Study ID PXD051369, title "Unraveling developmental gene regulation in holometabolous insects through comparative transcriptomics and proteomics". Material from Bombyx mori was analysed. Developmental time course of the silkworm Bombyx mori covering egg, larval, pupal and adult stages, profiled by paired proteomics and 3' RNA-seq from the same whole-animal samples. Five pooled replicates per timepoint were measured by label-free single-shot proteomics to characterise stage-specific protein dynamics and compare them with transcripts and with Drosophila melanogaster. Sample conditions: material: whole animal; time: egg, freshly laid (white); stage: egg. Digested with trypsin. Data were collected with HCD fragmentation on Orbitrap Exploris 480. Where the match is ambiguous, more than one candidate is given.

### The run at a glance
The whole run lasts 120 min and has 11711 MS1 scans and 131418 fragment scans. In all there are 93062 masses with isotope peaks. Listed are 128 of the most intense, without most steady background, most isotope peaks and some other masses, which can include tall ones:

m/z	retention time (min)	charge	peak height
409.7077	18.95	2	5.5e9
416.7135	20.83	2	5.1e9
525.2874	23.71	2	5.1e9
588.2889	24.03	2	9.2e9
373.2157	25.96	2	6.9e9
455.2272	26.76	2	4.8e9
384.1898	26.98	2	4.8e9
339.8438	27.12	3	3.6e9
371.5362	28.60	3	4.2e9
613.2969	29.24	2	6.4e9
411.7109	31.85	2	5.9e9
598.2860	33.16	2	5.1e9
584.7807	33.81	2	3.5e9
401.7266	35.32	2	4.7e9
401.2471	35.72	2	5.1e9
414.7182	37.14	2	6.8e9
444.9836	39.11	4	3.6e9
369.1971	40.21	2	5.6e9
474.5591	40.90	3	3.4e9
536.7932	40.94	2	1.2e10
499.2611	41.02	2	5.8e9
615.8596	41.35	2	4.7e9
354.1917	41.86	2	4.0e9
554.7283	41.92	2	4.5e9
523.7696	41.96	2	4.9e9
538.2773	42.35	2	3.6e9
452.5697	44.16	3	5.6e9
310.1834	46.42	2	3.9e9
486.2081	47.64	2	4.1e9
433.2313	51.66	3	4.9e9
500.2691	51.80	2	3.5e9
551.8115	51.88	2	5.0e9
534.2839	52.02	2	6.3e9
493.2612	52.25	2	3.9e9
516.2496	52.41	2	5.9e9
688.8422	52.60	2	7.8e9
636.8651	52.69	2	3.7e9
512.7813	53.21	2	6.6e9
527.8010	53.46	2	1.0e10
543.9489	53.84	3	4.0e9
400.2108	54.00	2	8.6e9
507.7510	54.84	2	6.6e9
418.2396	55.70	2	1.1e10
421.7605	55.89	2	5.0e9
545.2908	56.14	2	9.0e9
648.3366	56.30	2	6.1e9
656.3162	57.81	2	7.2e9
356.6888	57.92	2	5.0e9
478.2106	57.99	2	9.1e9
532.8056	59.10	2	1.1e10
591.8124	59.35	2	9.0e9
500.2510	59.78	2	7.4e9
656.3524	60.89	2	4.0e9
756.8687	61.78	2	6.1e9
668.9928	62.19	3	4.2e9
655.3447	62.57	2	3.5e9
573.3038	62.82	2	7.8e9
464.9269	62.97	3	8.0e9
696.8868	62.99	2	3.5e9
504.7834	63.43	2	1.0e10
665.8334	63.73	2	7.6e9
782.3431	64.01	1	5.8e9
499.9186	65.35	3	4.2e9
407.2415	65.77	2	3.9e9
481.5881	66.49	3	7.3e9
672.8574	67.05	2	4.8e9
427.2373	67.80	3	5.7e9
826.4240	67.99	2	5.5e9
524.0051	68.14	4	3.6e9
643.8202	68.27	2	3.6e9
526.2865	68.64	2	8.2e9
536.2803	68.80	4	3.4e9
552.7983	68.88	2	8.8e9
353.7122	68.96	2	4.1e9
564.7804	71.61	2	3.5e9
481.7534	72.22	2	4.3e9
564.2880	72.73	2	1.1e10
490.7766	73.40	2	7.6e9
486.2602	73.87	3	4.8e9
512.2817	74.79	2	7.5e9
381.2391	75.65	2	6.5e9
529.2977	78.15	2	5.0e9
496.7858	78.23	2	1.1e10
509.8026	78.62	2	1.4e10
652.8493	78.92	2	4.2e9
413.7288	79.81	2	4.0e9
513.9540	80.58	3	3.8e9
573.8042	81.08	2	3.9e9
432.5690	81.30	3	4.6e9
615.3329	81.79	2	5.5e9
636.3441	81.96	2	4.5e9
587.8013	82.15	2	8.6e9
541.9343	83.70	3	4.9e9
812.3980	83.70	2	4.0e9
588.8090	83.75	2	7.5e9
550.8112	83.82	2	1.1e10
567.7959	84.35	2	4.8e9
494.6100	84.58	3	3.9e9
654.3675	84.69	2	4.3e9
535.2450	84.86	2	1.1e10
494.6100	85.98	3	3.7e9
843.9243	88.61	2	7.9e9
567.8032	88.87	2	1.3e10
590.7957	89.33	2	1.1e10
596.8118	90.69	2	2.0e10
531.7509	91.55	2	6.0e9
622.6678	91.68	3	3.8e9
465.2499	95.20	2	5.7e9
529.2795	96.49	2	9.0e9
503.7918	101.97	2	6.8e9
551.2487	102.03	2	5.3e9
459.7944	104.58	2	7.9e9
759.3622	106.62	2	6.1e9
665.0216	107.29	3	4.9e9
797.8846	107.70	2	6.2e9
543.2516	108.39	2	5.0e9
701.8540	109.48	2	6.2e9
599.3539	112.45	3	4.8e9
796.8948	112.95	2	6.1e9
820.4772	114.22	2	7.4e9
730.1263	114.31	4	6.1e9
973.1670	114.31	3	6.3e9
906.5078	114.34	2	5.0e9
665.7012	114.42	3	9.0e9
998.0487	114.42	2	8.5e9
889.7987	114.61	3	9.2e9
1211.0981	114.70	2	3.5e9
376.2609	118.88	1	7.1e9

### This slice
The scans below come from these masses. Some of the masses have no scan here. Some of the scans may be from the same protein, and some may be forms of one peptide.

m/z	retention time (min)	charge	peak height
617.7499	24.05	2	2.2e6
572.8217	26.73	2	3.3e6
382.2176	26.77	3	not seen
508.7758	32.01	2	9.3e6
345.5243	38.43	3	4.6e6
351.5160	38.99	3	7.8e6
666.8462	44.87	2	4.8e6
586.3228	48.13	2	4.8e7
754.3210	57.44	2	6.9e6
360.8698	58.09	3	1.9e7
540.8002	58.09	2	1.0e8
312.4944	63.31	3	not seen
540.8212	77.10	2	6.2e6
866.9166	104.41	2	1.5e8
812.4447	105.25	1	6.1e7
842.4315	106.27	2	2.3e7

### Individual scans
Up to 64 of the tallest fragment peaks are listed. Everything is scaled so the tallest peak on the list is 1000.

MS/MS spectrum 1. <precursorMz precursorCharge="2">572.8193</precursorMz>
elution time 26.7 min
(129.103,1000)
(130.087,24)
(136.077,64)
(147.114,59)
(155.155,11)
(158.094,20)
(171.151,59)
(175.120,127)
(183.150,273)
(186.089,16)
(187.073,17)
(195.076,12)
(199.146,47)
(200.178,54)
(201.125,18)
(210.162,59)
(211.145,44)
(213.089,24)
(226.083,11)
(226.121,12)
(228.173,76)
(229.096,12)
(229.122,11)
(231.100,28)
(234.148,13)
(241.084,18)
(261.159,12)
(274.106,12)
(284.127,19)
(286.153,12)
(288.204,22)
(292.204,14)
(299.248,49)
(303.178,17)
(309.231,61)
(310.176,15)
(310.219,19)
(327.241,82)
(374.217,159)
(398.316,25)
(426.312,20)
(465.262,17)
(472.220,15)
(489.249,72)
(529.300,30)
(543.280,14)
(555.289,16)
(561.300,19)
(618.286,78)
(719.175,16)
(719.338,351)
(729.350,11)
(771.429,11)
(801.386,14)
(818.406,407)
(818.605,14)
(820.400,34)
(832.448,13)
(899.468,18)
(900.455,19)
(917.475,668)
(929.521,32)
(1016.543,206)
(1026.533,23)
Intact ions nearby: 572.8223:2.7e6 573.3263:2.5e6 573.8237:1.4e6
Proposed sequence: KVVVTEDAQR [probable, 90%]
From: Ras-related protein Rab-35 (A0A8R2AJV6)
Identified fragments:
(129.103,1000) (?)
(130.087,24) (?)
(136.077,64) (?)
(147.114,59) (?)
(155.155,11) (?)
(158.094,20) (y1-NH3)
(171.151,59) (int(VV-CO))
(175.120,127) (y1)
(183.150,273) (?)
(186.089,16) (?)
(187.073,17) (int(DA))
(195.076,12) (?)
(199.146,47) (int(VV))
(200.178,54) (a2)
(201.125,18) (int(VT))
(210.162,59) (b2-H2O)
(211.145,44) (b2-NH3)
(213.089,24) (int(TE-H2O))
(226.083,11) (?)
(226.121,12) (?)
(228.173,76) (b2)
(229.096,12) (?)
(229.122,11) (?)
(231.100,28) (int(TE))
(234.148,13) (?)
(241.084,18) (?)
(261.159,12) (?)
(274.106,12) (?)
(284.127,19) (?)
(286.153,12) (y2-NH3)
(288.204,22) (?)
(292.204,14) (?)
(299.248,49) (a3)
(303.178,17) (y2)
(309.231,61) (b3-H2O)
(310.176,15) (?)
(310.219,19) (?)
(327.241,82) (b3)
(374.217,159) (y3)
(398.316,25) (a4)
(426.312,20) (b4)
(465.262,17) (?)
(472.220,15) (y4-NH3)
(489.249,72) (y4)
(529.300,30) (?)
(543.280,14) (?)
(555.289,16) (?)
(561.300,19) (?)
(618.286,78) (y5)
(719.175,16) (?)
(719.338,351) (y6)
(729.350,11) (?)
(771.429,11) (b7)
(801.386,14) (y7-NH3)
(818.406,407) (y7)
(818.605,14) (?)
(820.400,34) (?)
(832.448,13) (?)
(899.468,18) (y8-H2O)
(900.455,19) (y8-NH3)
(917.475,668) (y8)
(929.521,32) (?)
(1016.543,206) (y9)
(1026.533,23) (?)

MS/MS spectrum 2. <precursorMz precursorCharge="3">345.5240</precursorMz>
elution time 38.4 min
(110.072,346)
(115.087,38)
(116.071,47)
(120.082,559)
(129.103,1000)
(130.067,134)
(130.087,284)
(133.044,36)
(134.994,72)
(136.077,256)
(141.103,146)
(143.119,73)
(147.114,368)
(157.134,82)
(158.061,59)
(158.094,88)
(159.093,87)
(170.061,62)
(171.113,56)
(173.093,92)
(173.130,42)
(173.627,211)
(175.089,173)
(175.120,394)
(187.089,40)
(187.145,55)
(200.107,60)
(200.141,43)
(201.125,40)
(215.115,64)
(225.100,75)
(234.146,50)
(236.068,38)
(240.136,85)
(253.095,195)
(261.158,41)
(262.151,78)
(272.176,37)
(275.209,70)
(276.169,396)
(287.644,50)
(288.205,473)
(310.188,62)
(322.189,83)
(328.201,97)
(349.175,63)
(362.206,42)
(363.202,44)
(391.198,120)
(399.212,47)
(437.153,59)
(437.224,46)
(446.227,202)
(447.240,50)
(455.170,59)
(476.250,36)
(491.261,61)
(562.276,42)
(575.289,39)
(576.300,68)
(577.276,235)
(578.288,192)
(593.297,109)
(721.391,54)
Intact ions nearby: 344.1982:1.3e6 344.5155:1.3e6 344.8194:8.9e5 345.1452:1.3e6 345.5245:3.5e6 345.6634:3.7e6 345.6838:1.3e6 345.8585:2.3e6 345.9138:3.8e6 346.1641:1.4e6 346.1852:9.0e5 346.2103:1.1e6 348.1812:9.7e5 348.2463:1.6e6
Proposed sequence: LAEKFPSDK [secure, 98%]
From: aralkylamine N-acetyltransferase (101737915, A0A8R2M2H8)
Identified fragments:
(110.072,346) (?)
(115.087,38) (?)
(116.071,47) (?)
(120.082,559) (immonium F)
(129.103,1000) (y1-H2O)
(130.067,134) (?)
(130.087,284) (y1-NH3)
(133.044,36) (?)
(134.994,72) (?)
(136.077,256) (?)
(141.103,146) (?)
(143.119,73) (?)
(147.114,368) (y1)
(157.134,82) (a2)
(158.061,59) (?)
(158.094,88) (?)
(159.093,87) (?)
(170.061,62) (?)
(171.113,56) (?)
(173.093,92) (?)
(173.130,42) (?)
(173.627,211) (?)
(175.089,173) (y3++)
(175.120,394) (?)
(187.089,40) (?)
(187.145,55) (?)
(200.107,60) (?)
(200.141,43) (?)
(201.125,40) (?)
(215.115,64) (?)
(225.100,75) (?)
(234.146,50) (?)
(236.068,38) (?)
(240.136,85) (?)
(253.095,195) (?)
(261.158,41) (?)
(262.151,78) (?)
(272.176,37) (?)
(275.209,70) (?)
(276.169,396) (?)
(287.644,50) (?)
(288.205,473) (?)
(310.188,62) (?)
(322.189,83) (?)
(328.201,97) (?)
(349.175,63) (y3)
(362.206,42) (?)
(363.202,44) (?)
(391.198,120) (?)
(399.212,47) (?)
(437.153,59) (?)
(437.224,46) (?)
(446.227,202) (y4)
(447.240,50) (?)
(455.170,59) (?)
(476.250,36) (int(AEKF))
(491.261,61) (?)
(562.276,42) (?)
(575.289,39) (y5-H2O)
(576.300,68) (?)
(577.276,235) (?)
(578.288,192) (?)
(593.297,109) (y5)
(721.391,54) (y6)

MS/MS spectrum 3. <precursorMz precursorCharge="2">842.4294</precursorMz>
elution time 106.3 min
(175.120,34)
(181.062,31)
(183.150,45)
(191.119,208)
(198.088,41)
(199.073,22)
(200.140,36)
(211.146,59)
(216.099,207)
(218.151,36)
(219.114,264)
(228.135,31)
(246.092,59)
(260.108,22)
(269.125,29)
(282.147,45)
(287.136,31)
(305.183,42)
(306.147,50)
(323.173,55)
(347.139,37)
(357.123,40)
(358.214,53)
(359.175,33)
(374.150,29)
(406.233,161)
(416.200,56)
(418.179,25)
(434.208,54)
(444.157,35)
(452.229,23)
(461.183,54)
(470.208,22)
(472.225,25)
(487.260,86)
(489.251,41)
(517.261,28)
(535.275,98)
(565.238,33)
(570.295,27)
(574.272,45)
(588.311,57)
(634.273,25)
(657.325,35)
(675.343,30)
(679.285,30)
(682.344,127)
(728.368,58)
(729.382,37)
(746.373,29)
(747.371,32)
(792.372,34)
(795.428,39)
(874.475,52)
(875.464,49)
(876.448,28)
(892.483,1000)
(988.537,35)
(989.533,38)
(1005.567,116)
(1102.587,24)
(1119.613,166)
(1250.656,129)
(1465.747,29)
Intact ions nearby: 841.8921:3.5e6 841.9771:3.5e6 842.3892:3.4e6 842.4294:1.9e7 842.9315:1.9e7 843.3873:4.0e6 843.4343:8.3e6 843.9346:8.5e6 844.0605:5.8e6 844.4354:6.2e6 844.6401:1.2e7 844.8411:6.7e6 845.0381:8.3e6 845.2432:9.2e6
Proposed sequence: FASQMNIPLFETSAK [secure, 99%]
From: Ras-related protein Rab-35 (A0A8R2AJV6)
Identified fragments:
(175.120,34) (?)
(181.062,31) (?)
(183.150,45) (int(IP-CO))
(191.119,208) (a2)
(198.088,41) (int(SQ-H2O))
(199.073,22) (?)
(200.140,36) (y2-H2O)
(211.146,59) (int(IP))
(216.099,207) (int(SQ))
(218.151,36) (y2)
(219.114,264) (b2)
(228.135,31) (int(NI))
(246.092,59) (int(MN))
(260.108,22) (int(QM))
(269.125,29) (int(ASQ-H2O))
(282.147,45) (?)
(287.136,31) (int(ASQ))
(305.183,42) (y3)
(306.147,50) (b3)
(323.173,55) (?)
(347.139,37) (int(SQM))
(357.123,40) (?)
(358.214,53) (int(PLF))
(359.175,33) (int(MNI))
(374.150,29) (int(QMN))
(406.233,161) (y4)
(416.200,56) (b4-H2O)
(418.179,25) (int(ASQM))
(434.208,54) (b4)
(444.157,35) (?)
(452.229,23) (?)
(461.183,54) (int(SQMN))
(470.208,22) (?)
(472.225,25) (?)
(487.260,86) (int(PLFE))
(489.251,41) (?)
(517.261,28) (y5-H2O)
(535.275,98) (y5)
(565.238,33) (b5)
(570.295,27) (?)
(574.272,45) (?)
(588.311,57) (?)
(634.273,25) (?)
(657.325,35) (?)
(675.343,30) (int(PLFETS))
(679.285,30) (b6)
(682.344,127) (y6)
(728.368,58) (?)
(729.382,37) (?)
(746.373,29) (?)
(747.371,32) (?)
(792.372,34) (b7)
(795.428,39) (y7)
(874.475,52) (y8-H2O)
(875.464,49) (y8-NH3)
(876.448,28) (?)
(892.483,1000) (y8)
(988.537,35) (y9-NH3)
(989.533,38) (y9-NH3 iso1)
(1005.567,116) (y9)
(1102.587,24) (y10-NH3)
(1119.613,166) (y10)
(1250.656,129) (y11)
(1465.747,29) (y13)

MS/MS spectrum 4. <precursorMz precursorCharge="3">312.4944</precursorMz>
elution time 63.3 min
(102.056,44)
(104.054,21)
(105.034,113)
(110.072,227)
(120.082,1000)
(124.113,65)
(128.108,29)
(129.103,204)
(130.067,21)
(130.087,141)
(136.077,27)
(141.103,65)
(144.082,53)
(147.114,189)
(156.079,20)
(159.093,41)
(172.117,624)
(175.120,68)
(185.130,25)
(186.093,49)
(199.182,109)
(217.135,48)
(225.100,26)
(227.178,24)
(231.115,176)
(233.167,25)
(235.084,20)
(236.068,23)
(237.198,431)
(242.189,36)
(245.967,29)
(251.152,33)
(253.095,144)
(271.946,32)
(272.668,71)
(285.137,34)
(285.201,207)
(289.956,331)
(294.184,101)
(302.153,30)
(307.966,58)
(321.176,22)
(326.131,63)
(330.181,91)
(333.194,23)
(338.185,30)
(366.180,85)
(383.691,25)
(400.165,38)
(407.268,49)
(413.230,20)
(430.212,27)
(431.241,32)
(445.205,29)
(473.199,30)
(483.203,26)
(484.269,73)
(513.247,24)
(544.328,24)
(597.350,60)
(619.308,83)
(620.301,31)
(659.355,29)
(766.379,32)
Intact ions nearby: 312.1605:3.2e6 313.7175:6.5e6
Proposed sequence: EFDHLFK [secure, 99%]
From: Ras-related protein Rab-35 (A0A8R2AJV6)
Identified fragments:
(102.056,44) (a1)
(104.054,21) (?)
(105.034,113) (?)
(110.072,227) (immonium H)
(120.082,1000) (immonium F)
(124.113,65) (?)
(128.108,29) (?)
(129.103,204) (y1-H2O)
(130.067,21) (?)
(130.087,141) (y1-NH3)
(136.077,27) (?)
(141.103,65) (?)
(144.082,53) (?)
(147.114,189) (y1)
(156.079,20) (?)
(159.093,41) (?)
(172.117,624) (?)
(175.120,68) (?)
(185.130,25) (?)
(186.093,49) (?)
(199.182,109) (?)
(217.135,48) (?)
(225.100,26) (?)
(227.178,24) (?)
(231.115,176) (?)
(233.167,25) (?)
(235.084,20) (?)
(236.068,23) (?)
(237.198,431) (?)
(242.189,36) (?)
(245.967,29) (?)
(251.152,33) (?)
(253.095,144) (?)
(271.946,32) (?)
(272.668,71) (y4++)
(285.137,34) (?)
(285.201,207) (?)
(289.956,331) (?)
(294.184,101) (y2)
(302.153,30) (?)
(307.966,58) (?)
(321.176,22) (y5-H2O++)
(326.131,63) (?)
(330.181,91) (y5++)
(333.194,23) (?)
(338.185,30) (?)
(366.180,85) (int(DHL))
(383.691,25) (?)
(400.165,38) (int(FDH))
(407.268,49) (y3)
(413.230,20) (?)
(430.212,27) (?)
(431.241,32) (?)
(445.205,29) (?)
(473.199,30) (?)
(483.203,26) (?)
(484.269,73) (?)
(513.247,24) (int(FDHL))
(544.328,24) (y4)
(597.350,60) (?)
(619.308,83) (?)
(620.301,31) (?)
(659.355,29) (y5)
(766.379,32) (?)

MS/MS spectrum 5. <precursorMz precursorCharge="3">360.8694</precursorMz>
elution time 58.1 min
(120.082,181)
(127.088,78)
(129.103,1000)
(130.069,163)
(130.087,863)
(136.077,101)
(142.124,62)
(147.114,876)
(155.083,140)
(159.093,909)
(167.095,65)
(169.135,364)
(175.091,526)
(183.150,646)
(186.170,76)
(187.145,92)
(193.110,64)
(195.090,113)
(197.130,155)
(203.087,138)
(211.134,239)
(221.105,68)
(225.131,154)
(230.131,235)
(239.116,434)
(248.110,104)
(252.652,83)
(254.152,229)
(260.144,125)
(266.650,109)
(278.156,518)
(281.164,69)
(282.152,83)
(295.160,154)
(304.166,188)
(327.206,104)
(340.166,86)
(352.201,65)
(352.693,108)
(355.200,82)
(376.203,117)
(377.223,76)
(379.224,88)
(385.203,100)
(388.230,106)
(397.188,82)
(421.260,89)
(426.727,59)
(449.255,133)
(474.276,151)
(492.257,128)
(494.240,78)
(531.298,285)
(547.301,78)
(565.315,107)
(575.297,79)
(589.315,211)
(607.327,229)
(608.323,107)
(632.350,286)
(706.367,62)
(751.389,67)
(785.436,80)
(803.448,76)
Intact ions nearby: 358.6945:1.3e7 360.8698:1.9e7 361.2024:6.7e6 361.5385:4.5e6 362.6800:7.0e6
Proposed sequence: PITHTGPVMK [secure, 99%]
From: SHSP domain-containing protein (101736652, A0A8R1WFA8)
Identified fragments:
(120.082,181) (?)
(127.088,78) (int(GP-CO))
(129.103,1000) (y1-H2O)
(130.069,163) (?)
(130.087,863) (y1-NH3)
(136.077,101) (?)
(142.124,62) (?)
(147.114,876) (y1)
(155.083,140) (int(GP))
(159.093,909) (?)
(167.095,65) (?)
(169.135,364) (int(PV-CO))
(175.091,526) (?)
(183.150,646) (a2)
(186.170,76) (?)
(187.145,92) (?)
(193.110,64) (?)
(195.090,113) (?)
(197.130,155) (int(PV))
(203.087,138) (?)
(211.134,239) (?)
(221.105,68) (int(TH-H2O))
(225.131,154) (b4++)
(230.131,235) (?)
(239.116,434) (int(TH))
(248.110,104) (?)
(252.652,83) (?)
(254.152,229) (int(GPV))
(260.144,125) (y2-H2O)
(266.650,109) (b5-H2O++)
(278.156,518) (y2)
(281.164,69) (?)
(282.152,83) (?)
(295.160,154) (b6-H2O++)
(304.166,188) (b6++)
(327.206,104) (?)
(340.166,86) (int(THT))
(352.201,65) (int(ITH))
(352.693,108) (b7++)
(355.200,82) (int(TGPV))
(376.203,117) (y7-H2O++)
(377.223,76) (y3)
(379.224,88) (?)
(385.203,100) (?)
(388.230,106) (?)
(397.188,82) (int(THTG))
(421.260,89) (a4)
(426.727,59) (y8-H2O++)
(449.255,133) (b4)
(474.276,151) (y4)
(492.257,128) (?)
(494.240,78) (?)
(531.298,285) (y5)
(547.301,78) (?)
(565.315,107) (?)
(575.297,79) (?)
(589.315,211) (b6-H2O)
(607.327,229) (b6)
(608.323,107) (?)
(632.350,286) (y6)
(706.367,62) (?)
(751.389,67) (?)
(785.436,80) (b8-H2O)
(803.448,76) (b8)

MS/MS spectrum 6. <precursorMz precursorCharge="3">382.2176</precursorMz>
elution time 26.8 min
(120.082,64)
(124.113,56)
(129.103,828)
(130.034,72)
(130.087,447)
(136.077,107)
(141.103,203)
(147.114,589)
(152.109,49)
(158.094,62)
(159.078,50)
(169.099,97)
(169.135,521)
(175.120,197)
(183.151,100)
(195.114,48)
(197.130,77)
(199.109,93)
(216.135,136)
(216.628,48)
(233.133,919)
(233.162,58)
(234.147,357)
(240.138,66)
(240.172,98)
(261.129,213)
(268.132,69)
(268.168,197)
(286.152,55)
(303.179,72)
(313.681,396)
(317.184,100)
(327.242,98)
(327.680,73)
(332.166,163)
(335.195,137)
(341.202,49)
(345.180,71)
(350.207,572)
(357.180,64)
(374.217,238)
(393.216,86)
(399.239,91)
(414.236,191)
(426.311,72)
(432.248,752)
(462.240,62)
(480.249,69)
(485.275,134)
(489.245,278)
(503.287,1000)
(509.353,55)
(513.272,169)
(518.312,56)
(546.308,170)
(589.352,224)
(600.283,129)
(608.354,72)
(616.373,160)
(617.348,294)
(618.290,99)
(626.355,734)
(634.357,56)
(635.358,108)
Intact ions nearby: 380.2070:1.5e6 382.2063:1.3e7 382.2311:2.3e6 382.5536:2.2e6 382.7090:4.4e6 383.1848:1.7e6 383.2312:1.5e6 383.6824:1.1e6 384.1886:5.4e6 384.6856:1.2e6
Same neutral mass as scan 1, at another charge and at about the same time. Recurring here: that scan's b3, b4, y1, y2, y3, y4 and y5.
Proposed sequence: KVVVTEDAQR [probable, 90%]
From: Ras-related protein Rab-35 (A0A8R2AJV6)
Identified fragments:
(120.082,64) (?)
(124.113,56) (?)
(129.103,828) (?)
(130.034,72) (?)
(130.087,447) (?)
(136.077,107) (?)
(141.103,203) (?)
(147.114,589) (?)
(152.109,49) (?)
(158.094,62) (y1-NH3)
(159.078,50) (?)
(169.099,97) (?)
(169.135,521) (?)
(175.120,197) (y1)
(183.151,100) (?)
(195.114,48) (?)
(197.130,77) (?)
(199.109,93) (?)
(216.135,136) (?)
(216.628,48) (?)
(233.133,919) (?)
(233.162,58) (?)
(234.147,357) (?)
(240.138,66) (?)
(240.172,98) (?)
(261.129,213) (?)
(268.132,69) (?)
(268.168,197) (?)
(286.152,55) (y2-NH3)
(303.179,72) (y2)
(313.681,396) (?)
(317.184,100) (?)
(327.242,98) (b3)
(327.680,73) (?)
(332.166,163) (?)
(335.195,137) (?)
(341.202,49) (?)
(345.180,71) (?)
(350.207,572) (?)
(357.180,64) (?)
(374.217,238) (y3)
(393.216,86) (?)
(399.239,91) (?)
(414.236,191) (?)
(426.311,72) (b4)
(432.248,752) (?)
(462.240,62) (?)
(480.249,69) (?)
(485.275,134) (?)
(489.245,278) (y4)
(503.287,1000) (?)
(509.353,55) (b5-H2O)
(513.272,169) (?)
(518.312,56) (?)
(546.308,170) (?)
(589.352,224) (?)
(600.283,129) (y5-H2O)
(608.354,72) (?)
(616.373,160) (?)
(617.348,294) (?)
(618.290,99) (y5)
(626.355,734) (?)
(634.357,56) (?)
(635.358,108) (?)
Another precursor seems to contribute: M[Oxidation]IAPTSK [z=2] - y1 at 147.114, y2 at 234.147, b2 at 261.129, b3 at 332.166, y3 at 335.195, y4 at 432.248, y5 at 503.287, y6 at 616.373

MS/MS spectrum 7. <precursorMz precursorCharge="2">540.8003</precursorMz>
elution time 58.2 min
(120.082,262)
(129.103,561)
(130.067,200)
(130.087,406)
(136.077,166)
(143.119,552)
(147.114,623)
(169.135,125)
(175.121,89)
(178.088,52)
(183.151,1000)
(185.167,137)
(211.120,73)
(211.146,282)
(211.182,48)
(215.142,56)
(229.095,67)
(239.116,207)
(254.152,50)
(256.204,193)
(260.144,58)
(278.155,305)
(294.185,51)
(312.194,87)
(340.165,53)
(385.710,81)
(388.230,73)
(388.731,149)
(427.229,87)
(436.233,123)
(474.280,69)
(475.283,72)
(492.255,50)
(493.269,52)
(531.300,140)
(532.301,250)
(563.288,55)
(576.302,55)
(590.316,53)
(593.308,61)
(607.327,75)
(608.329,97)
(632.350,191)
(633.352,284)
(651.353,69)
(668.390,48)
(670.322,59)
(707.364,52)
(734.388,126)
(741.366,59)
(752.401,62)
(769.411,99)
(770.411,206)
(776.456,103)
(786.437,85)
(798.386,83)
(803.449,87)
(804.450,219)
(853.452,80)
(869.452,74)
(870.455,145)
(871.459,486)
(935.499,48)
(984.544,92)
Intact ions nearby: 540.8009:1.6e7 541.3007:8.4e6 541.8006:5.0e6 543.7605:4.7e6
The same neutral mass as scan 5, at another charge and at about the same time. Shared peaks include that scan's b6, b8, y1, y2, y4, y5 and y6.
Proposed sequence: PITHTGPVMK [secure, 99%]
From: SHSP domain-containing protein (101736652, A0A8R1WFA8)
Identified fragments:
(120.082,262) (?)
(129.103,561) (y1-H2O)
(130.067,200) (?)
(130.087,406) (y1-NH3)
(136.077,166) (?)
(143.119,552) (?)
(147.114,623) (y1)
(169.135,125) (?)
(175.121,89) (?)
(178.088,52) (?)
(183.151,1000) (a2)
(185.167,137) (?)
(211.120,73) (?)
(211.146,282) (b2)
(211.182,48) (?)
(215.142,56) (?)
(229.095,67) (?)
(239.116,207) (?)
(254.152,50) (int(GPV))
(256.204,193) (?)
(260.144,58) (y2-H2O)
(278.155,305) (y2)
(294.185,51) (b3-H2O)
(312.194,87) (b3)
(340.165,53) (int(THT))
(385.710,81) (?)
(388.230,73) (?)
(388.731,149) (?)
(427.229,87) (?)
(436.233,123) (?)
(474.280,69) (y4)
(475.283,72) (?)
(492.255,50) (?)
(493.269,52) (?)
(531.300,140) (y5)
(532.301,250) (?)
(563.288,55) (?)
(576.302,55) (?)
(590.316,53) (?)
(593.308,61) (?)
(607.327,75) (b6)
(608.329,97) (?)
(632.350,191) (y6)
(633.352,284) (?)
(651.353,69) (?)
(668.390,48) (?)
(670.322,59) (?)
(707.364,52) (?)
(734.388,126) (?)
(741.366,59) (?)
(752.401,62) (?)
(769.411,99) (y7)
(770.411,206) (?)
(776.456,103) (?)
(786.437,85) (?)
(798.386,83) (?)
(803.449,87) (b8)
(804.450,219) (?)
(853.452,80) (?)
(869.452,74) (?)
(870.455,145) (y8)
(871.459,486) (?)
(935.499,48) (?)
(984.544,92) (?)

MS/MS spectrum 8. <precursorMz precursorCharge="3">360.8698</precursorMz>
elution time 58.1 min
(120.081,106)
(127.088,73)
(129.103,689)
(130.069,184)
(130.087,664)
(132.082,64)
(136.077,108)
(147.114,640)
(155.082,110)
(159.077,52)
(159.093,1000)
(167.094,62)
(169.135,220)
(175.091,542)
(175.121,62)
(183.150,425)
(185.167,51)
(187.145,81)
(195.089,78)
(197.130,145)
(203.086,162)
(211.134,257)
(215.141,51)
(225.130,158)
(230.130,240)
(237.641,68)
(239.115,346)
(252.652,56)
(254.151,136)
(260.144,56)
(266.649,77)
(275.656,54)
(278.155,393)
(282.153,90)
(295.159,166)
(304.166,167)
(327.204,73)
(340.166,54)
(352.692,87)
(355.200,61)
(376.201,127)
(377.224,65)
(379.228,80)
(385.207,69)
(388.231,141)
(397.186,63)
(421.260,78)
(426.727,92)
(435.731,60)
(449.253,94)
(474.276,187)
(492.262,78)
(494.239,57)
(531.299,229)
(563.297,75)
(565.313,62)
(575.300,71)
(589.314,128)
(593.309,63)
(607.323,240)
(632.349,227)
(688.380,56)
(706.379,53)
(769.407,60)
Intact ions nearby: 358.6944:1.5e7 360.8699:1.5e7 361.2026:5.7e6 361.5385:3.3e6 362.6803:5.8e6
Same precursor as scan 5 and at about the same time. Shared peaks include scan 5's b6++, b7++, y1, y2, y3, y4, y5 and y6.
Proposed sequence: PITHTGPVMK [secure, 99%]
From: SHSP domain-containing protein (101736652, A0A8R1WFA8)
Identified fragments:
(120.081,106) (?)
(127.088,73) (int(GP-CO))
(129.103,689) (y1-H2O)
(130.069,184) (?)
(130.087,664) (y1-NH3)
(132.082,64) (?)
(136.077,108) (?)
(147.114,640) (y1)
(155.082,110) (int(GP))
(159.077,52) (int(TG))
(159.093,1000) (?)
(167.094,62) (?)
(169.135,220) (int(PV-CO))
(175.091,542) (?)
(175.121,62) (?)
(183.150,425) (a2)
(185.167,51) (?)
(187.145,81) (int(IT-CO))
(195.089,78) (?)
(197.130,145) (int(PV))
(203.086,162) (?)
(211.134,257) (?)
(215.141,51) (int(IT))
(225.130,158) (b4++)
(230.130,240) (?)
(237.641,68) (y4++)
(239.115,346) (int(TH))
(252.652,56) (?)
(254.151,136) (int(GPV))
(260.144,56) (y2-H2O)
(266.649,77) (b5-H2O++)
(275.656,54) (b5++)
(278.155,393) (y2)
(282.153,90) (?)
(295.159,166) (b6-H2O++)
(304.166,167) (b6++)
(327.204,73) (?)
(340.166,54) (int(THT))
(352.692,87) (b7++)
(355.200,61) (int(TGPV))
(376.201,127) (y7-H2O++)
(377.224,65) (y3)
(379.228,80) (?)
(385.207,69) (y7++)
(388.231,141) (?)
(397.186,63) (int(THTG))
(421.260,78) (a4)
(426.727,92) (y8-H2O++)
(435.731,60) (y8++)
(449.253,94) (b4)
(474.276,187) (y4)
(492.262,78) (?)
(494.239,57) (?)
(531.299,229) (y5)
(563.297,75) (?)
(565.313,62) (?)
(575.300,71) (?)
(589.314,128) (b6-H2O)
(593.309,63) (?)
(607.323,240) (b6)
(632.349,227) (y6)
(688.380,56) (?)
(706.379,53) (?)
(769.407,60) (y7)

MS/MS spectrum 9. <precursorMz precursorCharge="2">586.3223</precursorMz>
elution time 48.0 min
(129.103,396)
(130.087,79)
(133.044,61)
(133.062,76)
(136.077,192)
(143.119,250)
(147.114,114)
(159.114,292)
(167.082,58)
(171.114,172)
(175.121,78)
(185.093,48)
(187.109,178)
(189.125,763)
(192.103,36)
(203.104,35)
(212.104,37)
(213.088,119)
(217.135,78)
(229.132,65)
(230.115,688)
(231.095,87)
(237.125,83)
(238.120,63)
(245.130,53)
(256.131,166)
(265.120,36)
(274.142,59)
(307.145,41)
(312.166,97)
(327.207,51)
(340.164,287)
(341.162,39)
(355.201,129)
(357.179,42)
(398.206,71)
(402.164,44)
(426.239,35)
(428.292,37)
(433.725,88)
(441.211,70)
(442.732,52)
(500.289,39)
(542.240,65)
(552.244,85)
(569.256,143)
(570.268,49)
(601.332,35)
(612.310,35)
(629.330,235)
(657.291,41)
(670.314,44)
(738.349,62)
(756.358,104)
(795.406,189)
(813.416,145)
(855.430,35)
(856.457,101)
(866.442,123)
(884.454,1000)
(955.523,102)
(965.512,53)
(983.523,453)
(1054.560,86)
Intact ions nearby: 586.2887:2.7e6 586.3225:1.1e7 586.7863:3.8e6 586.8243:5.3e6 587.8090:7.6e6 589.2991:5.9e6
Proposed sequence: KVGSQEPSAVAV [probable, 95%]
From: SHSP domain-containing protein (101736652, A0A8R1WFA8)
Identified fragments:
(129.103,396) (?)
(130.087,79) (?)
(133.044,61) (?)
(133.062,76) (?)
(136.077,192) (?)
(143.119,250) (?)
(147.114,114) (?)
(159.114,292) (?)
(167.082,58) (?)
(171.114,172) (y2-H2O)
(175.121,78) (?)
(185.093,48) (?)
(187.109,178) (?)
(189.125,763) (y2)
(192.103,36) (?)
(203.104,35) (?)
(212.104,37) (?)
(213.088,119) (?)
(217.135,78) (?)
(229.132,65) (?)
(230.115,688) (?)
(231.095,87) (?)
(237.125,83) (?)
(238.120,63) (int(PSA-H2O))
(245.130,53) (?)
(256.131,166) (int(PSA))
(265.120,36) (?)
(274.142,59) (?)
(307.145,41) (?)
(312.166,97) (?)
(327.207,51) (?)
(340.164,287) (?)
(341.162,39) (?)
(355.201,129) (b4-NH3)
(357.179,42) (?)
(398.206,71) (b8-H2O++)
(402.164,44) (int(GSQE))
(426.239,35) (int(PSAVA))
(428.292,37) (?)
(433.725,88) (b9-H2O++)
(441.211,70) (?)
(442.732,52) (b9++)
(500.289,39) (b5)
(542.240,65) (?)
(552.244,85) (?)
(569.256,143) (?)
(570.268,49) (?)
(601.332,35) (a6)
(612.310,35) (?)
(629.330,235) (b6)
(657.291,41) (?)
(670.314,44) (?)
(738.349,62) (?)
(756.358,104) (?)
(795.406,189) (b8-H2O)
(813.416,145) (b8)
(855.430,35) (?)
(856.457,101) (a9)
(866.442,123) (b9-H2O)
(884.454,1000) (b9)
(955.523,102) (a10)
(965.512,53) (b10-H2O)
(983.523,453) (b10)
(1054.560,86) (b11)

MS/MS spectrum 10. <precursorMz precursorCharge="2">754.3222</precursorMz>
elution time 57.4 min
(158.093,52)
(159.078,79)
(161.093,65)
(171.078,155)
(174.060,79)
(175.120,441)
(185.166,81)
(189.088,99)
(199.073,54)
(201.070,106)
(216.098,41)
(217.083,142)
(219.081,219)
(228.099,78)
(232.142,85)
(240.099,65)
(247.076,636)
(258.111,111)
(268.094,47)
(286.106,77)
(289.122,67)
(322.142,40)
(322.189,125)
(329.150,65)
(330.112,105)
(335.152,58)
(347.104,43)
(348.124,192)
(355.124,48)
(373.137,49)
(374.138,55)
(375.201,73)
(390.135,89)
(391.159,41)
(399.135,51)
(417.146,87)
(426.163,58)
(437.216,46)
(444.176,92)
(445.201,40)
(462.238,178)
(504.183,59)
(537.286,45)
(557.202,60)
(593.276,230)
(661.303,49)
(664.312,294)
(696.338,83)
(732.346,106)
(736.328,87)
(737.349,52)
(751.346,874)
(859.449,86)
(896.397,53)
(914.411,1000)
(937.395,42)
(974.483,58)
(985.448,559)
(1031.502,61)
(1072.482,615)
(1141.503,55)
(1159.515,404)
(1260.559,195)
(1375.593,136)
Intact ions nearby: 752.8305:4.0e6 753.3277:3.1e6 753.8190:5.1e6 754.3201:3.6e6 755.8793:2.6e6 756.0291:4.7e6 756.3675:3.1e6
Proposed sequence: MDTSSAYSAMSAER at M+1 [secure, 99%]
From: aralkylamine N-acetyltransferase (101737915, A0A8R2M2H8)
Identified fragments:
(158.093,52) (y1-NH3)
(159.078,79) (int(SA))
(161.093,65) (int(TS-CO))
(171.078,155) (int(TS-H2O))
(174.060,79) (?)
(175.120,441) (y1)
(185.166,81) (?)
(189.088,99) (int(TS))
(199.073,54) (int(DT-H2O))
(201.070,106) (?)
(216.098,41) (?)
(217.083,142) (int(DT))
(219.081,219) (a2)
(228.099,78) (?)
(232.142,85) (?)
(240.099,65) (?)
(247.076,636) (b2)
(258.111,111) (?)
(268.094,47) (?)
(286.106,77) (?)
(289.122,67) (?)
(322.142,40) (int(SAY))
(322.189,125) (?)
(329.150,65) (?)
(330.112,105) (b3-H2O)
(335.152,58) (?)
(347.104,43) (?)
(348.124,192) (b3)
(355.124,48) (?)
(373.137,49) (?)
(374.138,55) (?)
(375.201,73) (y3)
(390.135,89) (?)
(391.159,41) (?)
(399.135,51) (?)
(417.146,87) (b4-H2O)
(426.163,58) (?)
(437.216,46) (?)
(444.176,92) (?)
(445.201,40) (?)
(462.238,178) (y4)
(504.183,59) (b5-H2O)
(537.286,45) (?)
(557.202,60) (?)
(593.276,230) (y5)
(661.303,49) (?)
(664.312,294) (y6)
(696.338,83) (?)
(732.346,106) (?)
(736.328,87) (?)
(737.349,52) (?)
(751.346,874) (y7)
(859.449,86) (?)
(896.397,53) (y8-H2O)
(914.411,1000) (y8)
(937.395,42) (?)
(974.483,58) (?)
(985.448,559) (y9)
(1031.502,61) (?)
(1072.482,615) (y10)
(1141.503,55) (y11-H2O)
(1159.515,404) (y11)
(1260.559,195) (y12)
(1375.593,136) (y13)

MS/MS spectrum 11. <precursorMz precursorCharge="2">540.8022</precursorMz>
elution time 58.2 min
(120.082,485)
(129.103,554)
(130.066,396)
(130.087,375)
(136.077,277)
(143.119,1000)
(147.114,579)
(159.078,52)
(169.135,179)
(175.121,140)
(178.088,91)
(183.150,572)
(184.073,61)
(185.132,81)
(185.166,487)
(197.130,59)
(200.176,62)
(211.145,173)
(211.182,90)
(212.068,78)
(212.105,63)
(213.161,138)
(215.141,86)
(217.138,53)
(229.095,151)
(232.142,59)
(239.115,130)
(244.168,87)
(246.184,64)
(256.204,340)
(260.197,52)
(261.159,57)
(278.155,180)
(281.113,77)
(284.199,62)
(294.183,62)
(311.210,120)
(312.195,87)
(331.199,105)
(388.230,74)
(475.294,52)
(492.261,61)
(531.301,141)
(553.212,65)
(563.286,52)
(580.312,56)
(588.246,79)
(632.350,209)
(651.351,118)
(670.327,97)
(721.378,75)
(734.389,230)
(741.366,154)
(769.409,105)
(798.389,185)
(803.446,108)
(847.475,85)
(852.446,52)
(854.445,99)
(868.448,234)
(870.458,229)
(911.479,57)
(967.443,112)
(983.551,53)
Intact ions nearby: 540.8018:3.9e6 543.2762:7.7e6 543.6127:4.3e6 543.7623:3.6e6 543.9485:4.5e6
Same neutral mass as scan 8, at another charge and at about the same time. The peaks in common include that scan's y1, y2, y5, y6 and y7.
Proposed sequence: PITHTGPVMK [secure, 99%]
From: SHSP domain-containing protein (101736652, A0A8R1WFA8)
Identified fragments:
(120.082,485) (?)
(129.103,554) (y1-H2O)
(130.066,396) (?)
(130.087,375) (y1-NH3)
(136.077,277) (?)
(143.119,1000) (?)
(147.114,579) (y1)
(159.078,52) (?)
(169.135,179) (?)
(175.121,140) (?)
(178.088,91) (?)
(183.150,572) (a2)
(184.073,61) (?)
(185.132,81) (?)
(185.166,487) (?)
(197.130,59) (?)
(200.176,62) (?)
(211.145,173) (b2)
(211.182,90) (?)
(212.068,78) (?)
(212.105,63) (?)
(213.161,138) (?)
(215.141,86) (?)
(217.138,53) (?)
(229.095,151) (?)
(232.142,59) (?)
(239.115,130) (?)
(244.168,87) (?)
(246.184,64) (?)
(256.204,340) (?)
(260.197,52) (?)
(261.159,57) (?)
(278.155,180) (y2)
(281.113,77) (?)
(284.199,62) (a3)
(294.183,62) (b3-H2O)
(311.210,120) (?)
(312.195,87) (b3)
(331.199,105) (?)
(388.230,74) (?)
(475.294,52) (?)
(492.261,61) (?)
(531.301,141) (y5)
(553.212,65) (?)
(563.286,52) (?)
(580.312,56) (?)
(588.246,79) (?)
(632.350,209) (y6)
(651.351,118) (?)
(670.327,97) (?)
(721.378,75) (?)
(734.389,230) (?)
(741.366,154) (?)
(769.409,105) (y7)
(798.389,185) (?)
(803.446,108) (b8)
(847.475,85) (?)
(852.446,52) (y8-H2O)
(854.445,99) (?)
(868.448,234) (?)
(870.458,229) (y8)
(911.479,57) (?)
(967.443,112) (?)
(983.551,53) (y9)

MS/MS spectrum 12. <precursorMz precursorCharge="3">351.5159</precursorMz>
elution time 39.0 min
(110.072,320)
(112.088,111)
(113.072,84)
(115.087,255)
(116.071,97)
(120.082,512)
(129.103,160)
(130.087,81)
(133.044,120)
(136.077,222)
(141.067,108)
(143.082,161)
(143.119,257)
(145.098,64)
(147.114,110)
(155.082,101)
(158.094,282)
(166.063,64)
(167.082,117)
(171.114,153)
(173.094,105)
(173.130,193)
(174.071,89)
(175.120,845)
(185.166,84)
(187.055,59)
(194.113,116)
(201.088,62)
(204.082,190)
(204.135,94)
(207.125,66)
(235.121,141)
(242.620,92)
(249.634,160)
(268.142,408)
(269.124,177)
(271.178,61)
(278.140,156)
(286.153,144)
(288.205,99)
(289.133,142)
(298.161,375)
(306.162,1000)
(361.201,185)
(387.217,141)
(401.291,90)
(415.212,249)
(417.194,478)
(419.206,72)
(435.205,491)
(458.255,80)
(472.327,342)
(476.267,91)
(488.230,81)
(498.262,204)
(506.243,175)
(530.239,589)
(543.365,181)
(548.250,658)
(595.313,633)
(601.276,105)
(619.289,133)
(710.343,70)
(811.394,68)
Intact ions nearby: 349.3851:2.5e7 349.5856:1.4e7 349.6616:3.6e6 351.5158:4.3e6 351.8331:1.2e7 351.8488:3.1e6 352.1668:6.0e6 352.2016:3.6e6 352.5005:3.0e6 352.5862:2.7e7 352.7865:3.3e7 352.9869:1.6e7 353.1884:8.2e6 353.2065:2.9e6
Proposed sequence: VAATDPHWR [secure, 99%]
From: aralkylamine N-acetyltransferase (101737915, A0A8R2M2H8)
Identified fragments:
(110.072,320) (immonium H)
(112.088,111) (immonium R-NH3)
(113.072,84) (?)
(115.087,255) (?)
(116.071,97) (?)
(120.082,512) (?)
(129.103,160) (?)
(130.087,81) (?)
(133.044,120) (?)
(136.077,222) (?)
(141.067,108) (?)
(143.082,161) (?)
(143.119,257) (a2)
(145.098,64) (?)
(147.114,110) (?)
(155.082,101) (?)
(158.094,282) (y1-NH3)
(166.063,64) (?)
(167.082,117) (?)
(171.114,153) (b2)
(173.094,105) (?)
(173.130,193) (?)
(174.071,89) (?)
(175.120,845) (y1)
(185.166,84) (?)
(187.055,59) (?)
(194.113,116) (?)
(201.088,62) (?)
(204.082,190) (?)
(204.135,94) (?)
(207.125,66) (?)
(235.121,141) (?)
(242.620,92) (?)
(249.634,160) (y3++)
(268.142,408) (?)
(269.124,177) (?)
(271.178,61) (?)
(278.140,156) (?)
(286.153,144) (?)
(288.205,99) (?)
(289.133,142) (?)
(298.161,375) (y4++)
(306.162,1000) (?)
(361.201,185) (y2)
(387.217,141) (?)
(401.291,90) (?)
(415.212,249) (?)
(417.194,478) (?)
(419.206,72) (?)
(435.205,491) (?)
(458.255,80) (?)
(472.327,342) (?)
(476.267,91) (?)
(488.230,81) (?)
(498.262,204) (y3)
(506.243,175) (?)
(530.239,589) (?)
(543.365,181) (?)
(548.250,658) (?)
(595.313,633) (y4)
(601.276,105) (?)
(619.289,133) (?)
(710.343,70) (y5)
(811.394,68) (y6)
Another precursor seems to contribute: ERFDAEMR [z=3] - b2 at 286.153, y2 at 306.162, y3 at 435.205, y4 at 506.243, b4 at 548.250, b5 at 619.289

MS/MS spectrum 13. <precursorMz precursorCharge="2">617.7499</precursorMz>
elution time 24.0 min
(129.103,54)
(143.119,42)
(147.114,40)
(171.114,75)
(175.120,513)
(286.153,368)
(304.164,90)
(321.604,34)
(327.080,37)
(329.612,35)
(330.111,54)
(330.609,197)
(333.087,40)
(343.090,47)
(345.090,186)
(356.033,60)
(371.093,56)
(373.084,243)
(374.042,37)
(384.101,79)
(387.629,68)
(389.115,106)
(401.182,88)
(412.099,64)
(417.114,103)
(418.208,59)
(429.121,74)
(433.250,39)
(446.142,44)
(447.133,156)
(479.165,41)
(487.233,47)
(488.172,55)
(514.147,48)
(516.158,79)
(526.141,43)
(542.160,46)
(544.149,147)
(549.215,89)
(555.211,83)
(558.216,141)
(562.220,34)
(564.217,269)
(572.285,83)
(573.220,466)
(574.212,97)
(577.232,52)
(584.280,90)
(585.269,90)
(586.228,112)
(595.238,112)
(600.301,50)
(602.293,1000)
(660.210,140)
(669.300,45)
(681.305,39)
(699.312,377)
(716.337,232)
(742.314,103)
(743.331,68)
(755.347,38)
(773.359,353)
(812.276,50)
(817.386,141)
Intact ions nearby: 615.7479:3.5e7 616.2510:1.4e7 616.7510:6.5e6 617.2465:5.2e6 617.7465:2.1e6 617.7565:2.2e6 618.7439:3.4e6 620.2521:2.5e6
Proposed sequence: no peptide assigned

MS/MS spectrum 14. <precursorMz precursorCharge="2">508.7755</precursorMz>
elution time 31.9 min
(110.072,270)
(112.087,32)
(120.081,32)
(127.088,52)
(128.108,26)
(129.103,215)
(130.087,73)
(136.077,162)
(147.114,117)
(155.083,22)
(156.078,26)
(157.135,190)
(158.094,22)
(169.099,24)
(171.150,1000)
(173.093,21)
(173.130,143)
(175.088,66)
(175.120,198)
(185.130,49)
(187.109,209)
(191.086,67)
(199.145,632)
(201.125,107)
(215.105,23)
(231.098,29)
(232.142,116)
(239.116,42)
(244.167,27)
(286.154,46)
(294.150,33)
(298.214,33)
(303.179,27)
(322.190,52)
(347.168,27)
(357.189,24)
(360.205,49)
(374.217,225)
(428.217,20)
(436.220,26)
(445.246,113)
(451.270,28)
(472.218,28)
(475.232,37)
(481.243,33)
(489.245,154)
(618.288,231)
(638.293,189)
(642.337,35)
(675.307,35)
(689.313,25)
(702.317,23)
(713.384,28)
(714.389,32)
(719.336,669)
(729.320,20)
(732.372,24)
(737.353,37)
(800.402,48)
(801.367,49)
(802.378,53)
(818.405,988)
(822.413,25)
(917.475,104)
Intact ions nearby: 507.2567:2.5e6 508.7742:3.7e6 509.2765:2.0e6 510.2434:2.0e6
Compared with scan 1, this peptide measures about 128.09 Da lighter. Shared peaks include that scan's y1, y2, y3, y4, y5, y6, y7 and y8.
Proposed sequence: VVVTEDAQR [secure, 99%]
From: Ras-related protein Rab-35 (A0A8R2AJV6)
Identified fragments:
(110.072,270) (?)
(112.087,32) (immonium R-NH3)
(120.081,32) (?)
(127.088,52) (?)
(128.108,26) (?)
(129.103,215) (?)
(130.087,73) (?)
(136.077,162) (?)
(147.114,117) (?)
(155.083,22) (?)
(156.078,26) (?)
(157.135,190) (?)
(158.094,22) (y1-NH3)
(169.099,24) (?)
(171.150,1000) (a2)
(173.093,21) (?)
(173.130,143) (int(VT-CO))
(175.088,66) (?)
(175.120,198) (y1)
(185.130,49) (?)
(187.109,209) (?)
(191.086,67) (?)
(199.145,632) (b2)
(201.125,107) (int(VT))
(215.105,23) (?)
(231.098,29) (int(TE))
(232.142,116) (?)
(239.116,42) (?)
(244.167,27) (?)
(286.154,46) (y2-NH3)
(294.150,33) (?)
(298.214,33) (b3)
(303.179,27) (y2)
(322.190,52) (?)
(347.168,27) (?)
(357.189,24) (y3-NH3)
(360.205,49) (?)
(374.217,225) (y3)
(428.217,20) (?)
(436.220,26) (?)
(445.246,113) (?)
(451.270,28) (?)
(472.218,28) (y4-NH3)
(475.232,37) (?)
(481.243,33) (?)
(489.245,154) (y4)
(618.288,231) (y5)
(638.293,189) (?)
(642.337,35) (?)
(675.307,35) (?)
(689.313,25) (?)
(702.317,23) (?)
(713.384,28) (?)
(714.389,32) (?)
(719.336,669) (y6)
(729.320,20) (?)
(732.372,24) (?)
(737.353,37) (?)
(800.402,48) (y7-H2O)
(801.367,49) (?)
(802.378,53) (?)
(818.405,988) (y7)
(822.413,25) (?)
(917.475,104) (y8)

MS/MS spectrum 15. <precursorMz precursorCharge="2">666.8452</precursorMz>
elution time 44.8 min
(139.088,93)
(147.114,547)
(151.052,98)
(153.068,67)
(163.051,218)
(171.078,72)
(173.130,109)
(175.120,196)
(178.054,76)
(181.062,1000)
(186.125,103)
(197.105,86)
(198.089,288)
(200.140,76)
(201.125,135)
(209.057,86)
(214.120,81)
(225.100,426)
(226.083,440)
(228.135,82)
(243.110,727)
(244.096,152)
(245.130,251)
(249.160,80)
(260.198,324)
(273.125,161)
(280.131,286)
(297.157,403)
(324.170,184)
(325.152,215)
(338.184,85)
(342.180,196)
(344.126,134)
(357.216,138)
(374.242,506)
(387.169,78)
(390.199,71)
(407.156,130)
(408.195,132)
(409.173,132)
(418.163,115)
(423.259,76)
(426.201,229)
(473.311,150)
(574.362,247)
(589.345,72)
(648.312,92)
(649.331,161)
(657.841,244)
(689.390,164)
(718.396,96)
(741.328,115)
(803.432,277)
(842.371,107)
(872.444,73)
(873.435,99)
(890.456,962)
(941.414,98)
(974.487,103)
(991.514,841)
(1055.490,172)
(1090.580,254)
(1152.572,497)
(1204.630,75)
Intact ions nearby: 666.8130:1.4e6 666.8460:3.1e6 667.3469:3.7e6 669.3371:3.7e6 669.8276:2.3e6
Proposed sequence: QNVTSNDTVNLK [secure, 99%]
From: Ras-related protein Rab-35 (A0A8R2AJV6)
Identified fragments:
(139.088,93) (?)
(147.114,547) (y1)
(151.052,98) (?)
(153.068,67) (?)
(163.051,218) (?)
(171.078,72) (?)
(173.130,109) (int(VT-CO))
(175.120,196) (?)
(178.054,76) (?)
(181.062,1000) (?)
(186.125,103) (int(NV-CO))
(197.105,86) (?)
(198.089,288) (?)
(200.140,76) (int(NL-CO))
(201.125,135) (int(VT))
(209.057,86) (?)
(214.120,81) (int(NV))
(225.100,426) (b2-H2O)
(226.083,440) (b2-NH3)
(228.135,82) (int(NL))
(243.110,727) (b2)
(244.096,152) (?)
(245.130,251) (?)
(249.160,80) (?)
(260.198,324) (y2)
(273.125,161) (?)
(280.131,286) (?)
(297.157,403) (?)
(324.170,184) (b3-H2O)
(325.152,215) (b3-NH3)
(338.184,85) (?)
(342.180,196) (b3)
(344.126,134) (?)
(357.216,138) (y3-NH3)
(374.242,506) (y3)
(387.169,78) (?)
(390.199,71) (?)
(407.156,130) (?)
(408.195,132) (?)
(409.173,132) (?)
(418.163,115) (int(TSND))
(423.259,76) (?)
(426.201,229) (b4-NH3)
(473.311,150) (y4)
(574.362,247) (y5)
(589.345,72) (?)
(648.312,92) (?)
(649.331,161) (?)
(657.841,244) (p-H2O++)
(689.390,164) (y6)
(718.396,96) (?)
(741.328,115) (b7-H2O)
(803.432,277) (y7)
(842.371,107) (b8-H2O)
(872.444,73) (?)
(873.435,99) (y8-NH3)
(890.456,962) (y8)
(941.414,98) (?)
(974.487,103) (y9-NH3)
(991.514,841) (y9)
(1055.490,172) (b10-H2O)
(1090.580,254) (y10)
(1152.572,497) (?)
(1204.630,75) (y11)

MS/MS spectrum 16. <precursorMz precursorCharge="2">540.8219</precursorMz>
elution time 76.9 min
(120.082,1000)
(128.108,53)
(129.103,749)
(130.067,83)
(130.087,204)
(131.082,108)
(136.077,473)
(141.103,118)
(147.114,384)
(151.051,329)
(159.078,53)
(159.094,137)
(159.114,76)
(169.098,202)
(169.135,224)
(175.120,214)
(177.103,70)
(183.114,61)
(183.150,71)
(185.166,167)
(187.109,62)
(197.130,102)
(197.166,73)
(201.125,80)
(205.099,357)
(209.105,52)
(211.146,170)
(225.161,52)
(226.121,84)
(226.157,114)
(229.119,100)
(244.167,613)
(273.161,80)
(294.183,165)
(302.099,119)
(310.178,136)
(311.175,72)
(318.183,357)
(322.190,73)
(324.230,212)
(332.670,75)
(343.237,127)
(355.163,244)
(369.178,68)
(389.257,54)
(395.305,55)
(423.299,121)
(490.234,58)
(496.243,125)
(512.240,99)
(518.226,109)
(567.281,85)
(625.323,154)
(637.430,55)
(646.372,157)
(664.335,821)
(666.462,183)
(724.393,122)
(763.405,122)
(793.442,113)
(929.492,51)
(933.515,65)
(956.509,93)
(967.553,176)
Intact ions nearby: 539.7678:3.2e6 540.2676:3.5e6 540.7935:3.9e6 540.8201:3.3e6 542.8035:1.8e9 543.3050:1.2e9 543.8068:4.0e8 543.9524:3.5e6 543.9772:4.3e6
Proposed sequence: LN[Deamidated]GEPLIVPK [secure, 99%]
From: aralkylamine N-acetyltransferase (101737915, A0A8R2M2H8)
Identified fragments:
(120.082,1000) (?)
(128.108,53) (?)
(129.103,749) (y1-H2O)
(130.067,83) (?)
(130.087,204) (y1-NH3)
(131.082,108) (?)
(136.077,473) (?)
(141.103,118) (?)
(147.114,384) (y1)
(151.051,329) (?)
(159.078,53) (?)
(159.094,137) (?)
(159.114,76) (?)
(169.098,202) (?)
(169.135,224) (?)
(175.120,214) (?)
(177.103,70) (?)
(183.114,61) (?)
(183.150,71) (?)
(185.166,167) (?)
(187.109,62) (?)
(197.130,102) (?)
(197.166,73) (?)
(201.125,80) (a2)
(205.099,357) (?)
(209.105,52) (?)
(211.146,170) (?)
(225.161,52) (?)
(226.121,84) (?)
(226.157,114) (y2-H2O)
(229.119,100) (b2)
(244.167,613) (y2)
(273.161,80) (?)
(294.183,165) (?)
(302.099,119) (?)
(310.178,136) (?)
(311.175,72) (?)
(318.183,357) (?)
(322.190,73) (?)
(324.230,212) (?)
(332.670,75) (?)
(343.237,127) (y3)
(355.163,244) (?)
(369.178,68) (?)
(389.257,54) (?)
(395.305,55) (?)
(423.299,121) (?)
(490.234,58) (?)
(496.243,125) (?)
(512.240,99) (b5)
(518.226,109) (?)
(567.281,85) (?)
(625.323,154) (b6)
(637.430,55) (?)
(646.372,157) (?)
(664.335,821) (?)
(666.462,183) (y6)
(724.393,122) (?)
(763.405,122) (?)
(793.442,113) (?)
(929.492,51) (?)
(933.515,65) (?)
(956.509,93) (?)
(967.553,176) (y9)

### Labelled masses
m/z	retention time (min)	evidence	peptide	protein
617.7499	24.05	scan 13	unassigned	-
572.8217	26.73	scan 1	KVVVTEDAQR	Ras-related protein Rab-35 (A0A8R2AJV6)
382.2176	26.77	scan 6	KVVVTEDAQR	Ras-related protein Rab-35 (A0A8R2AJV6)
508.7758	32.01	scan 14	VVVTEDAQR	Ras-related protein Rab-35 (A0A8R2AJV6)
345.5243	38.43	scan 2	LAEKFPSDK	aralkylamine N-acetyltransferase (A0A8R2M2H8)
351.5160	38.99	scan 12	VAATDPHWR	aralkylamine N-acetyltransferase (A0A8R2M2H8)
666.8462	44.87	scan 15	QNVTSNDTVNLK	Ras-related protein Rab-35 (A0A8R2AJV6)
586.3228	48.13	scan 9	KVGSQEPSAVAV	SHSP domain-containing protein (A0A8R1WFA8)
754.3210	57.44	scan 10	MDTSSAYSAMSAER at M+1	aralkylamine N-acetyltransferase (A0A8R2M2H8)
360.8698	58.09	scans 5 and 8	PITHTGPVMK	SHSP domain-containing protein (A0A8R1WFA8)
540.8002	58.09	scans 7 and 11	PITHTGPVMK	SHSP domain-containing protein (A0A8R1WFA8)
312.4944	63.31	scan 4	EFDHLFK	Ras-related protein Rab-35 (A0A8R2AJV6)
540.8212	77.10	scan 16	LN[Deamidated]GEPLIVPK	aralkylamine N-acetyltransferase (A0A8R2M2H8)
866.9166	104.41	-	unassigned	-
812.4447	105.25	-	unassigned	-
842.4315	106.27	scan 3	FASQMNIPLFETSAK	Ras-related protein Rab-35 (A0A8R2AJV6)

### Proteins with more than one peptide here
- Scans 1, 3, 4, 6, 14 and 15: 5 peptides of Ras-related protein Rab-35 (A0A8R2AJV6). These scans cover residues 4-10, 128-152 and 179-190 of its 201 residues.
- Scans 2, 10, 12 and 16: 4 peptides of aralkylamine N-acetyltransferase (101737915, A0A8R2M2H8). These scans cover residues 128-136, 143-151, 177-190 and 206-215 of its 241 residues.
- Scans 5, 7, 8, 9 and 11: 2 peptides of SHSP domain-containing protein (101736652, A0A8R1WFA8). These scans cover residues 189-210 of its 210 residues.